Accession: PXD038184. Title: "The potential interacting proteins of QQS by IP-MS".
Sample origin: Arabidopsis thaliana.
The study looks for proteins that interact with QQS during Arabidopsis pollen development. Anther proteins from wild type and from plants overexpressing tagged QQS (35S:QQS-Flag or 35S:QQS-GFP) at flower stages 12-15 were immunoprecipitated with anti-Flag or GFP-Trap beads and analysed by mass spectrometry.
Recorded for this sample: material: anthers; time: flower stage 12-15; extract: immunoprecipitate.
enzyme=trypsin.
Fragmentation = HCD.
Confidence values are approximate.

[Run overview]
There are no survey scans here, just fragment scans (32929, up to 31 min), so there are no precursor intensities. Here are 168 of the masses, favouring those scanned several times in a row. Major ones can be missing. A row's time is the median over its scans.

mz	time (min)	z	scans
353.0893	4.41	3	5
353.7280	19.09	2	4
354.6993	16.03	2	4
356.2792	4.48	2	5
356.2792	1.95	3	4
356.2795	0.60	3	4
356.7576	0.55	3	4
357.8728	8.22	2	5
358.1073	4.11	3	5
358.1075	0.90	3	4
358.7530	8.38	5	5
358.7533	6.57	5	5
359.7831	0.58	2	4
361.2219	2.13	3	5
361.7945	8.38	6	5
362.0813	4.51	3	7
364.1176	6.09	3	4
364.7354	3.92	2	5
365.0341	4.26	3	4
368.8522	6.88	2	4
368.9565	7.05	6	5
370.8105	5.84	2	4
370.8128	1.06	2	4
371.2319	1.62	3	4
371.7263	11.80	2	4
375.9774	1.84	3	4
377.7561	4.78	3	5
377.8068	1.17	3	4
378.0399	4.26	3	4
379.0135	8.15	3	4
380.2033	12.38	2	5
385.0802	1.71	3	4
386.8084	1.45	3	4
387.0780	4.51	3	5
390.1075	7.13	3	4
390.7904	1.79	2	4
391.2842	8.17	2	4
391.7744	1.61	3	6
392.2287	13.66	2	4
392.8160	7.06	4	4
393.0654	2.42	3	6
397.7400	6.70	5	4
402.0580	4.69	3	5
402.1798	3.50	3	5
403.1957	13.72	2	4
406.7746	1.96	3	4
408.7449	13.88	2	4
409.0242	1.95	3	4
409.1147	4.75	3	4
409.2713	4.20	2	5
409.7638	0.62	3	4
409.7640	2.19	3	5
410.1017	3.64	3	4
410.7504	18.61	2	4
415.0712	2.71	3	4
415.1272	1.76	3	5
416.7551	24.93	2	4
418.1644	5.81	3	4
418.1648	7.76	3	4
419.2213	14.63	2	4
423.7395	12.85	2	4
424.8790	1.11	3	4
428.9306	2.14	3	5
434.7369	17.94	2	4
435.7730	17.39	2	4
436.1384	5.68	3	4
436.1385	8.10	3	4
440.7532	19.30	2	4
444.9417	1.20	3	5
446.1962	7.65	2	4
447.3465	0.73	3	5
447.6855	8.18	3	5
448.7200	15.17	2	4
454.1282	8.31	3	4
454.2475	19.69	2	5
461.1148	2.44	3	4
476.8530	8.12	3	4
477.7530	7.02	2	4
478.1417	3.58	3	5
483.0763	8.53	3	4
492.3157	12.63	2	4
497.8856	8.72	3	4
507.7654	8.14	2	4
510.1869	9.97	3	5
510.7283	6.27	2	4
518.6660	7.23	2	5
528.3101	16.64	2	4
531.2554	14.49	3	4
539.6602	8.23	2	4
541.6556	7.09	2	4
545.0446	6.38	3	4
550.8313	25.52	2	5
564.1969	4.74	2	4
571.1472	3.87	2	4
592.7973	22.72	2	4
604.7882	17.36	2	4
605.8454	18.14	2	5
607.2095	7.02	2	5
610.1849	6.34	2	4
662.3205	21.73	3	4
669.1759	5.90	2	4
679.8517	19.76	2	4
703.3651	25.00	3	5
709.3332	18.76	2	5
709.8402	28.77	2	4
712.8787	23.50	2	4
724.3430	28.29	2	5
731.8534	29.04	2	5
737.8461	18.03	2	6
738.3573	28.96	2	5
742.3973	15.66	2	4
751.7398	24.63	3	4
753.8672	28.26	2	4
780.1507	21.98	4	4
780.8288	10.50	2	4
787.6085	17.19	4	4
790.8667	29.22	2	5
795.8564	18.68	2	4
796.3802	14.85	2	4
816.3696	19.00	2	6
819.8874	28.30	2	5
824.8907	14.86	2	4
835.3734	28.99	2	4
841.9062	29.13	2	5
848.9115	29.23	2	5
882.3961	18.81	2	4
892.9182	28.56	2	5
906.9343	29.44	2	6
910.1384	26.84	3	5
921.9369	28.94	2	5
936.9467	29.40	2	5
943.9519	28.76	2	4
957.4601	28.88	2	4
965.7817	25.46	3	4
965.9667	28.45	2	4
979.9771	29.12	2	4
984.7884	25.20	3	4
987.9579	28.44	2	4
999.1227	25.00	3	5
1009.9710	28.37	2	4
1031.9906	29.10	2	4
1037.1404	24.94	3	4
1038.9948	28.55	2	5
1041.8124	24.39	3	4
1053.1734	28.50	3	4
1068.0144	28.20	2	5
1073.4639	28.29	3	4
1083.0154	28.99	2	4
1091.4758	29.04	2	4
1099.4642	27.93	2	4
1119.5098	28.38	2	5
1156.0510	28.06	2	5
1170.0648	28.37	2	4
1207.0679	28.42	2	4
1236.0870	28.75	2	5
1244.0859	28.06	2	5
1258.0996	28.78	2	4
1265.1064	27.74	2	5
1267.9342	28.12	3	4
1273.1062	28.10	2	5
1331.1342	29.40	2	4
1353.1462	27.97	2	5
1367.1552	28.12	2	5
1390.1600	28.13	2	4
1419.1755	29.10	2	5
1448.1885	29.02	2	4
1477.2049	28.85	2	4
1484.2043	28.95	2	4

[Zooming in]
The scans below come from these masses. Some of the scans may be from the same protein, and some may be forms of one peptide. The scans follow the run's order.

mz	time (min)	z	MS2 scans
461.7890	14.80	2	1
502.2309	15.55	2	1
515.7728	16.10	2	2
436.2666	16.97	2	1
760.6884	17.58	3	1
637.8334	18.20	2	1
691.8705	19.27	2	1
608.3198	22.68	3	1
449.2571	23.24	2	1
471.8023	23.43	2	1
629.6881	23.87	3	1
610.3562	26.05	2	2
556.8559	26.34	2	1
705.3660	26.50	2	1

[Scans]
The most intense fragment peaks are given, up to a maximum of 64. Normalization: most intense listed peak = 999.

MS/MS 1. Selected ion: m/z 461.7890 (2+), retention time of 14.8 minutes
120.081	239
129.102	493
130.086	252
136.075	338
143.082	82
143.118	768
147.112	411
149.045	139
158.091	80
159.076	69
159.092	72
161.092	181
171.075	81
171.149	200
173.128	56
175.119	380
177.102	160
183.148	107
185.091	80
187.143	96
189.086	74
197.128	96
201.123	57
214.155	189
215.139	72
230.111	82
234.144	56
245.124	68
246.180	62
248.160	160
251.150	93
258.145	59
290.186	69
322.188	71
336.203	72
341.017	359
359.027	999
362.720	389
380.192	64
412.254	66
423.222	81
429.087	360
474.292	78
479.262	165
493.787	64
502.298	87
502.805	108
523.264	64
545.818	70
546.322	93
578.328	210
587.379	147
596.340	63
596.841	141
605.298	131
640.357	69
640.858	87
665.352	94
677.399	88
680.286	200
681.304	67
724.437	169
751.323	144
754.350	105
Top candidate: VVHLEVVK [0.99]
Source protein: UDP-glucose:glycoprotein glucosyltransferase (UGGT, Q0WL80)
Fragment annotation: 129.10 is y(1)-H2O, 130.09 is y(1)-NH3, 147.11 is y(1), 171.15 is a(2), 246.18 is y(2), 336.20 is b(3), 362.72 is y(6)++, 380.19 is internal HLE, 412.25 is y(7)++, 474.29 is y(4), 479.26 is internal VHLE, 578.33 is b(5), 587.38 is y(5), 677.40 is b(6), 724.44 is y(6)

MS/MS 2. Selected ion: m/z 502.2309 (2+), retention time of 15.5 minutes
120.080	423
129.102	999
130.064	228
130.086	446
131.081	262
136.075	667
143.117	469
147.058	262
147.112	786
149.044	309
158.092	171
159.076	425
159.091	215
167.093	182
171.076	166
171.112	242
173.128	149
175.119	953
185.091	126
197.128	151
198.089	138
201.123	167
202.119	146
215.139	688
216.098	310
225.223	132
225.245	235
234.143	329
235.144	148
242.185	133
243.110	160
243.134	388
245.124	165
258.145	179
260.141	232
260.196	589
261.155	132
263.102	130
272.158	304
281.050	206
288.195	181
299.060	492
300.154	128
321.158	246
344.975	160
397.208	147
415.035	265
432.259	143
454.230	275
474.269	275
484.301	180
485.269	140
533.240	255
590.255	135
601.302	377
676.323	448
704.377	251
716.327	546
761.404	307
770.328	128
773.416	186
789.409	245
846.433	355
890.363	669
Top candidate: IC[Propionamide]DFGYSK [0.90]
Source protein: Serine/threonine-protein kinase SRK2A (SRK2A, P43291) (or a close relative)
Fragment annotation: 120.08 is imm F, 129.10 is y(1)-H2O, 130.09 is y(1)-NH3, 136.08 is imm Y, 147.11 is y(1), 234.14 is y(2), 260.14 is a(2), 397.21 is y(3), 454.23 is y(4), 601.30 is y(5), 716.33 is y(6), 770.33 is b(6), 890.36 is y(7)

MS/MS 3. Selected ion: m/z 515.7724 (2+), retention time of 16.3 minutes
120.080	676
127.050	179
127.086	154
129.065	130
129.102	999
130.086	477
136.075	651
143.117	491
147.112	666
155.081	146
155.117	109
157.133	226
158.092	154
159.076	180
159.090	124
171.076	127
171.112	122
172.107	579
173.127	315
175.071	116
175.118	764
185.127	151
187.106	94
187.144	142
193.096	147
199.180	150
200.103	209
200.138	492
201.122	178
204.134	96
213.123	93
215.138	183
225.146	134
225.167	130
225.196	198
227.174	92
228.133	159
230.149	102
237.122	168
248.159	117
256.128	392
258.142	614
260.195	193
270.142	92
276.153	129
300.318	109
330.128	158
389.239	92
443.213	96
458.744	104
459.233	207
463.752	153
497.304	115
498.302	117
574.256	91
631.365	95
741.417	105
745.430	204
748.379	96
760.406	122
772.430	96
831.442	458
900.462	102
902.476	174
Top candidate: [Carbamidomethyl]-AAAEELLEK [0.85]
Source protein: Small ribosomal subunit protein bS1c (RPS1, Q93VC7)
Fragment annotation: 129.07 is b(1), 129.10 is y(1)-H2O, 130.09 is y(1)-NH3, 147.11 is y(1), 172.11 is a(2), 200.10 is b(2), 258.14 is y(2)-H2O, 276.15 is y(2), 330.13 is internal AEE, 389.24 is y(3), 443.21 is internal AEEL, 631.37 is y(5), 760.41 is y(6), 831.44 is y(7), 902.48 is y(8)

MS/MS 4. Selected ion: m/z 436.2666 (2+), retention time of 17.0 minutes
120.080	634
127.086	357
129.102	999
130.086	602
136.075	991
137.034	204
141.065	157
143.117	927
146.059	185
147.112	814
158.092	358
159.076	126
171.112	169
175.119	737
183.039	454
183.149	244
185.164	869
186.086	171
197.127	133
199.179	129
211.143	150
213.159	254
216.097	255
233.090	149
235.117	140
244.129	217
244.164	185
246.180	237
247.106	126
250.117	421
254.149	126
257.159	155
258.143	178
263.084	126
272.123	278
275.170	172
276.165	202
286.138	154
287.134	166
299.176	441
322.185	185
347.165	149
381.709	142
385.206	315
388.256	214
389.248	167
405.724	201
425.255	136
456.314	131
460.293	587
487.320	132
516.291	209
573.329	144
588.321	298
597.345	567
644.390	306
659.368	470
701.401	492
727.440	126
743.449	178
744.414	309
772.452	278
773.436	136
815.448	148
Top candidate: VLD[Carbamidomethyl]VLQK [0.90]
Source protein: Geranylgeranyl diphosphate reductase, chloroplastic (CHLP, Q9CA67) (or a close relative)
Fragment annotation: 129.10 is y(1)-H2O, 130.09 is y(1)-NH3, 147.11 is y(1), 185.16 is a(2), 213.16 is b(2), 244.16 is y(4)++, 257.16 is y(2)-H2O, 258.14 is y(2)-NH3, 275.17 is y(2), 385.21 is b(3), 388.26 is y(3), 487.32 is y(4), 659.37 is y(5), 772.45 is y(6)

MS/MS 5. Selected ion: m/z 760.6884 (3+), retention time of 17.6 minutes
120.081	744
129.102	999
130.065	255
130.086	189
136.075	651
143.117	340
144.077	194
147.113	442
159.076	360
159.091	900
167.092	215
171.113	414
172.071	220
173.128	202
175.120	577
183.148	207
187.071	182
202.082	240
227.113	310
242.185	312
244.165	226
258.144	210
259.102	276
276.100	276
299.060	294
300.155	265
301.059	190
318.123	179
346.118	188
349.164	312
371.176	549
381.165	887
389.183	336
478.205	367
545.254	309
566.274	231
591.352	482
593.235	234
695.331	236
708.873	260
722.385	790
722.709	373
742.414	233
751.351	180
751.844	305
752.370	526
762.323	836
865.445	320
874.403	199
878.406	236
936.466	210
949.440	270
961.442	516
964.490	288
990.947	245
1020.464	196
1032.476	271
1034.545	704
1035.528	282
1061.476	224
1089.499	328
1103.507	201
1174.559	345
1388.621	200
Top candidate: IGEPGQTHEDLAASLPADEC[Propionamide]R [0.90]
Source protein: Actin-depolymerizing factor 3 (ADF3, Q9ZSK4)
Fragment annotation: 143.12 is a(2), 171.11 is b(2), 175.12 is y(1), 300.16 is b(3), 349.16 is y(2), 381.17 is y(6)++, 478.21 is y(3), 593.24 is y(4), 874.40 is y(7), 949.44 is b(9), 961.44 is y(8), 990.95 is y(18)++, 1032.48 is y(9), 1103.51 is y(10), 1388.62 is b(14)-H2O

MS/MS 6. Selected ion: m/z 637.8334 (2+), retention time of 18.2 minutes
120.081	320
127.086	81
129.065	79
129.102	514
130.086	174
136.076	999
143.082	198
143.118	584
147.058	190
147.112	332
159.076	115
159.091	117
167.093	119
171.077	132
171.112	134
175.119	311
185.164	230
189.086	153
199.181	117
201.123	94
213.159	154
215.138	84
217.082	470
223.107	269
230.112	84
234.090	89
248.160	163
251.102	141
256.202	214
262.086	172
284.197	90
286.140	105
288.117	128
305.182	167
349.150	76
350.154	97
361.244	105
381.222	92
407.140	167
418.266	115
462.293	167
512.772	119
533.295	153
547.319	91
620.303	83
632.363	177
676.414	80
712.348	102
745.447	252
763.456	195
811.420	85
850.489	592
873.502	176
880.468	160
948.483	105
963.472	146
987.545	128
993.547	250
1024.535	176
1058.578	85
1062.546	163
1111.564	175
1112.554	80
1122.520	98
Top candidate: TDANGALVDISAK [0.99]
Source protein: Small ribosomal subunit protein bS1c (RPS1, Q93VC7)
Fragment annotation: 129.10 is y(1)-H2O, 130.09 is y(1)-NH3, 147.11 is y(1), 189.09 is a(2), 201.12 is y(2)-NH3, 217.08 is b(2), 284.20 is internal ALV, 288.12 is b(3), 305.18 is y(3), 418.27 is y(4), 533.30 is y(5), 632.36 is y(6), 745.45 is y(7), 873.50 is y(9), 987.55 is y(10), 1058.58 is y(11)

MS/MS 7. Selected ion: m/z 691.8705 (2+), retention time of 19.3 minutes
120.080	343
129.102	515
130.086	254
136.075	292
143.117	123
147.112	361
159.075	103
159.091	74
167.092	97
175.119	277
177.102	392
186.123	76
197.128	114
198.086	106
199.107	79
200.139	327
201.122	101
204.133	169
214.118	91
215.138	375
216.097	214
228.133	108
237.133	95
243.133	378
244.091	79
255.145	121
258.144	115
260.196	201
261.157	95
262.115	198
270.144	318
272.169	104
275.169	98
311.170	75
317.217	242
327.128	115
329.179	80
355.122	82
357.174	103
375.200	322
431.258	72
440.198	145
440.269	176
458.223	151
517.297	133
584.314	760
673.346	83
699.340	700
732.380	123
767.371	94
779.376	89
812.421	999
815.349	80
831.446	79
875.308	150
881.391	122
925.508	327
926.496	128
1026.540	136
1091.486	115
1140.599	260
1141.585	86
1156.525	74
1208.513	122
Top candidate: LENTLLDGSPAPR [0.99]
Source protein: Serine/threonine-protein kinase SRK2A (SRK2A, P43291) (or a close relative)
Fragment annotation: 175.12 is y(1), 215.14 is a(2), 243.13 is b(2), 255.15 is y(2)-NH3, 272.17 is y(2), 329.18 is a(3), 357.17 is b(3), 458.22 is b(4), 584.31 is y(6), 699.34 is y(7), 812.42 is y(8), 925.51 is y(9), 1140.60 is y(11)

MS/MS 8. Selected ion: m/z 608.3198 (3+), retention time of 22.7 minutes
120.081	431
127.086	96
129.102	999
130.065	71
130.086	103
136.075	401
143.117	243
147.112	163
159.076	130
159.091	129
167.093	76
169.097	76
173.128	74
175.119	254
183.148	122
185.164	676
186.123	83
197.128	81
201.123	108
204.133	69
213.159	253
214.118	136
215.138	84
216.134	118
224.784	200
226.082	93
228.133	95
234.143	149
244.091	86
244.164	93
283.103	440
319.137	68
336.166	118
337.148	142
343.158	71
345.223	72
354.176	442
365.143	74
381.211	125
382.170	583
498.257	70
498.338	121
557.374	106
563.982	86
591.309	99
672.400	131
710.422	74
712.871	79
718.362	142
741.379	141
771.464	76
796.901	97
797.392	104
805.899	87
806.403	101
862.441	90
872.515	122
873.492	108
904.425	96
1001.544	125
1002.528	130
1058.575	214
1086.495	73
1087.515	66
Top candidate: VLEGPLKEE[Carbamidomethyl]YNIFSK [0.20]; else VLEGPLKE[Carbamidomethyl]EYNIFSK [0.20]
Too few site-determining ions to place the modification firmly.
Source protein: MLP-like protein 168 (MLP168, Q9C7I3), if the peptide is right
Fragment annotation for the first candidate: 120.08 is imm F, 129.10 is y(1)-H2O, 130.09 is y(1)-NH3, 136.08 is imm Y, 147.11 is y(1), 185.16 is a(2), 213.16 is b(2), 216.13 is y(2)-H2O, 234.14 is y(2), 381.21 is y(3), 591.31 is y(5)-NH3, 712.87 is y(11)++, 741.38 is y(12)++, 796.90 is y(13)-H2O++, 797.39 is y(13)-NH3++, 805.90 is y(13)++, 806.40 is y(13)++ M+1, 862.44 is y(14)++, 1086.50 is y(8)

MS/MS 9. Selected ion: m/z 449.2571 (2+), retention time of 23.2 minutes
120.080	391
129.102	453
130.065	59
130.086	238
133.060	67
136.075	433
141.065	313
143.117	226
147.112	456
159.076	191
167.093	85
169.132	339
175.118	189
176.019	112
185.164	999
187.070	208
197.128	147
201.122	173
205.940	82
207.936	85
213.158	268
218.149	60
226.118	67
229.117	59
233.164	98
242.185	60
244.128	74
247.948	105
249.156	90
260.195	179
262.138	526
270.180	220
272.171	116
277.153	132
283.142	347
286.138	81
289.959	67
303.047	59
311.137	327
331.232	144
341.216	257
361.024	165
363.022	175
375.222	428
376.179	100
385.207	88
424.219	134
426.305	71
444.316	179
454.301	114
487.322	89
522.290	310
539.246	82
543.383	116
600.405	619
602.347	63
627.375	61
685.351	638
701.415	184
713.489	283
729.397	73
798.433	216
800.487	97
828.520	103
Top candidate: VLYFLDK [0.99]
Source protein: UDP-glucose:glycoprotein glucosyltransferase (UGGT, Q0WL80)
Fragment annotation: 120.08 is imm F, 129.10 is y(1)-H2O, 130.09 is y(1)-NH3, 136.08 is imm Y, 147.11 is y(1), 185.16 is a(2), 213.16 is b(2), 244.13 is y(2)-H2O, 262.14 is y(2), 375.22 is y(3), 424.22 is internal LYF, 522.29 is y(4), 539.25 is internal YFLD, 685.35 is y(5), 798.43 is y(6)

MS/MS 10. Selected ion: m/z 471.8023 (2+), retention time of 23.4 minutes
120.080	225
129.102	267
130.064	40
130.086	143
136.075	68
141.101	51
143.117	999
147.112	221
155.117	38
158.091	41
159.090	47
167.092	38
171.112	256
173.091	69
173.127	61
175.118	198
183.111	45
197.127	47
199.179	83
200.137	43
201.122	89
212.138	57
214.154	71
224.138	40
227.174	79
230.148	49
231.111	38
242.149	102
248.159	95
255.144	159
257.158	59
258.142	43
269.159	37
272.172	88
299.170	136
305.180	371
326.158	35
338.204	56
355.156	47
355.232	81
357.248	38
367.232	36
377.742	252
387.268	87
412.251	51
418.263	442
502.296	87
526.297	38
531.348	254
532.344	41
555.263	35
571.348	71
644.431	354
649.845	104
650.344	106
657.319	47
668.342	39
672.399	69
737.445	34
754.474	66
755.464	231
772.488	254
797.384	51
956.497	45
Top candidate: GLQLILGTK [0.99]
Source protein: UDP-glucose:glycoprotein glucosyltransferase (UGGT, Q0WL80)
Fragment annotation: 129.10 is y(1)-H2O, 130.09 is y(1)-NH3, 143.12 is a(2), 147.11 is y(1), 171.11 is b(2), 199.18 is internal LI-CO, 201.12 is y(4)-NH3++, 214.15 is internal LQ-CO, 227.17 is internal LI, 230.15 is y(2)-H2O, 242.15 is internal LQ, 248.16 is y(2), 299.17 is b(3), 305.18 is y(3), 355.23 is internal LQL, 377.74 is y(7)-H2O++, 412.25 is b(4), 418.26 is y(4), 531.35 is y(5), 644.43 is y(6), 754.47 is y(7)-H2O, 755.46 is y(7)-NH3, 772.49 is y(7)

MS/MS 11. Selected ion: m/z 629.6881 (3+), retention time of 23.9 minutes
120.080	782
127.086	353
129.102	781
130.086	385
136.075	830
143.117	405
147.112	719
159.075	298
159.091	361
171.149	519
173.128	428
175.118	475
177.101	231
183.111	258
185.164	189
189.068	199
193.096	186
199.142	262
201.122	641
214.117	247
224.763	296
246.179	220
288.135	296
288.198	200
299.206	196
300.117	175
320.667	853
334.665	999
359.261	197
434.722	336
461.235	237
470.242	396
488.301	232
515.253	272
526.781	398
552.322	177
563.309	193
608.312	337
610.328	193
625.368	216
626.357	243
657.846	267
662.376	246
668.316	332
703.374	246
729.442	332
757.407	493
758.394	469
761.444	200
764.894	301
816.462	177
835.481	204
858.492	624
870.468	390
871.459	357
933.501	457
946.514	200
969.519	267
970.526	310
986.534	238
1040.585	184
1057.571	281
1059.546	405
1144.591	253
Top candidate: GRPYH[Carbamidomethyl]ISALYVVDLVK [0.50]; else [Carbamidomethyl]-GRPYHISALYVVDLVK [0.20]
Too few site-determining ions to place the modification firmly.
Source protein: UDP-glucose:glycoprotein glucosyltransferase (UGGT, Q0WL80), if the peptide is right
Fragment annotation for the first candidate: 129.10 is y(1)-H2O, 130.09 is y(1)-NH3, 136.08 is imm Y, 147.11 is y(1), 246.18 is y(2), 334.67 is b(5)++, 359.26 is y(3), 434.72 is b(7)++, 461.24 is b(8)-H2O++, 470.24 is b(8)++, 526.78 is b(9)++, 608.31 is b(10)++, 657.85 is b(11)++, 668.32 is b(5), 764.89 is b(13)++, 835.48 is y(7)

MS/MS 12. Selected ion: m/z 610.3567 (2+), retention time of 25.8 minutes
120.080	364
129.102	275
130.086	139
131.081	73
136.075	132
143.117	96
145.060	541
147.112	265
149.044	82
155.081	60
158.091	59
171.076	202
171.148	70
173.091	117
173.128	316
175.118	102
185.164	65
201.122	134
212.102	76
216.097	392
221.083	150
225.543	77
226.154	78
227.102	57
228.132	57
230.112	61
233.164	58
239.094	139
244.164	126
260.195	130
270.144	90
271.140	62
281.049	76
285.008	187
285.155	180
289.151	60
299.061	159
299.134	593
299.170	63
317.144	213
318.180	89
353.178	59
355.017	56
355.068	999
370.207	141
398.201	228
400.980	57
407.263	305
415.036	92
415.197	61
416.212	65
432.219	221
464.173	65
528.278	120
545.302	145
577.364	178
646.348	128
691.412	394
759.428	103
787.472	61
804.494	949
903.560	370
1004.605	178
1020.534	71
Top candidate: SGATVINGLFLK [0.99]
Source protein: Geranylgeranyl diphosphate reductase, chloroplastic (CHLP, Q9CA67)
Fragment annotation: 120.08 is imm F, 129.10 is y(1)-H2O, 130.09 is y(1)-NH3, 145.06 is b(2), 147.11 is y(1), 155.08 is internal AT-H2O, 173.09 is internal AT, 173.13 is internal TV-CO, 201.12 is internal TV, 212.10 is internal GAT-H2O, 216.10 is b(3), 228.13 is internal IN, 230.11 is internal GAT, 260.20 is y(2), 285.16 is internal ING, 289.15 is a(4), 299.13 is b(4)-H2O, 317.14 is b(4), 318.18 is internal GLF, 398.20 is b(5)-H2O, 407.26 is y(3), 416.21 is b(5), 432.22 is internal NGLF, 577.36 is y(5), 691.41 is y(6), 787.47 is y(7)-NH3, 804.49 is y(7), 903.56 is y(8), 1004.61 is y(9)

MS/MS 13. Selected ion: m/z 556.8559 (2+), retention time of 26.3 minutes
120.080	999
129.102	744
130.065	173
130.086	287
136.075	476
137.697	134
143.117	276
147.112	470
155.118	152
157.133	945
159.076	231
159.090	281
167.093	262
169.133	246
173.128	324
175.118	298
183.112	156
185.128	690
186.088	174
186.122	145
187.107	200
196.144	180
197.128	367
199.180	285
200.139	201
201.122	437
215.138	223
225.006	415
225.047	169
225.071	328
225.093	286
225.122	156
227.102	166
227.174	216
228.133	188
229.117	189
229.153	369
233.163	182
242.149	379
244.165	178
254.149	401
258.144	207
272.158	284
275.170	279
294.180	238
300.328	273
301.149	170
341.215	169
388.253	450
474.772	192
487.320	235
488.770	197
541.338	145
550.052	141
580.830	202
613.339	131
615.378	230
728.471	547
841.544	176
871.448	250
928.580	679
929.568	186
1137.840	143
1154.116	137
Top candidate: LASLLQVLQK [0.99]
Source protein: UDP-glucose:glycoprotein glucosyltransferase (UGGT, Q0WL80)
Fragment annotation: 129.10 is y(1)-H2O, 130.09 is y(1)-NH3, 147.11 is y(1), 157.13 is a(2), 185.13 is b(2), 244.17 is a(3), 254.15 is b(3)-H2O, 258.14 is y(2)-NH3, 272.16 is b(3), 275.17 is y(2), 341.22 is internal LQV, 388.25 is y(3), 487.32 is y(4), 615.38 is y(5), 841.54 is y(7), 928.58 is y(8)

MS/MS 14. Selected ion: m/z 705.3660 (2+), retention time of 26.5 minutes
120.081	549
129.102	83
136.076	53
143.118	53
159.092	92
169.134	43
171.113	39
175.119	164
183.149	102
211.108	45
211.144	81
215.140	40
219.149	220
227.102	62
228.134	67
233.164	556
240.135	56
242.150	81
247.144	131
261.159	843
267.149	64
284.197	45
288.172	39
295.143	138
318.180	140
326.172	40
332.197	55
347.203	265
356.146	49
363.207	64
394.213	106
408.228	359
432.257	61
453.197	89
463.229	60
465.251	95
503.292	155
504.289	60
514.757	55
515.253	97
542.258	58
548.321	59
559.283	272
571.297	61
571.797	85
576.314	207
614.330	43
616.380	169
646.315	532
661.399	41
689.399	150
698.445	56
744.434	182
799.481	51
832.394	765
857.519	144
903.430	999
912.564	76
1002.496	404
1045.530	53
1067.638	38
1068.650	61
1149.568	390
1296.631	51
Top candidate: IFFVAWSPDTAR [0.99]
Source protein: Actin-depolymerizing factor 3 (ADF3, Q9ZSK4)
Fragment annotation: 120.08 is imm F, 143.12 is internal VA-CO, 159.09 is imm W, 171.11 is internal VA, 175.12 is y(1), 219.15 is internal FV-CO, 233.16 is a(2), 247.14 is internal FV, 261.16 is b(2), 267.15 is internal FF-CO, 295.14 is internal FF, 318.18 is internal FVA, 347.20 is y(3), 394.21 is internal FFV, 408.23 is b(3), 465.25 is internal FFVA, 542.26 is y(5)-NH3, 559.28 is y(5), 646.32 is y(6), 832.39 is y(7), 903.43 is y(8), 1002.50 is y(9), 1149.57 is y(10), 1296.63 is y(11)
Another precursor seems to contribute: IPEVHIPEEPILQLASGLR/3 at m/z 704.40, with 211.14 is b(2), 432.26 is y(4), 503.29 is y(5), 576.31 is b(5), 616.38 is y(6), 689.40 is b(6), 744.43 is y(7), 857.52 is y(8)

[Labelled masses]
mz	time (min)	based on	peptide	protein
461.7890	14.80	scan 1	VVHLEVVK	UGGT
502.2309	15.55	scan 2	IC[Propionamide]DFGYSK	SRK2A (or a close relative)
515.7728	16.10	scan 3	[Carbamidomethyl]-AAAEELLEK	RPS1
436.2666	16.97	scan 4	VLD[Carbamidomethyl]VLQK	CHLP (or a close relative)
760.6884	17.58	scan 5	IGEPGQTHEDLAASLPADEC[Propionamide]R	ADF3
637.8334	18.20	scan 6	TDANGALVDISAK	RPS1
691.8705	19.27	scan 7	LENTLLDGSPAPR	SRK2A (or a close relative)
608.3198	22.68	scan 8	VLEGPLKEE[Carbamidomethyl]YNIFSK (only a guess)	MLP168, if the peptide is right
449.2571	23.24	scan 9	VLYFLDK	UGGT
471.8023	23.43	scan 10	GLQLILGTK	UGGT
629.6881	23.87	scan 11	GRPYH[Carbamidomethyl]ISALYVVDLVK (uncertain)	UGGT, if the peptide is right
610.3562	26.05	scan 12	SGATVINGLFLK	CHLP
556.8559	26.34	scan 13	LASLLQVLQK	UGGT
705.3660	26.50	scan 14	IFFVAWSPDTAR	ADF3

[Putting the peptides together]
- Scans 1, 9, 10 and 13: 4 peptides of UDP-glucose:glycoprotein glucosyltransferase (UGGT, Q0WL80). These scans cover residues 831-837, 1029-1038, 1156-1164 and 1230-1237 of its 1613 residues. Scan 11 may belong here too.
- Scans 2 and 7: 2 peptides of Serine/threonine-protein kinase SRK2A (SRK2A, P43291). These scans cover residues 126-138 and 141-148 of its 363 residues. Each could also come from a close relative.
- Scans 3 and 6: 2 peptides of Small ribosomal subunit protein bS1c (RPS1, Q93VC7). These scans cover residues 109-121 and 222-230 of its 416 residues.
- Scans 4 and 12: 2 peptides of Geranylgeranyl diphosphate reductase, chloroplastic (CHLP, Q9CA67). These scans cover residues 161-172 and 393-399 of its 467 residues. 1 of the peptides could also come from a close relative.
- Scans 5 and 14: 2 peptides of Actin-depolymerizing factor 3 (ADF3, Q9ZSK4). These scans cover residues 46-66 and 85-96 of its 139 residues.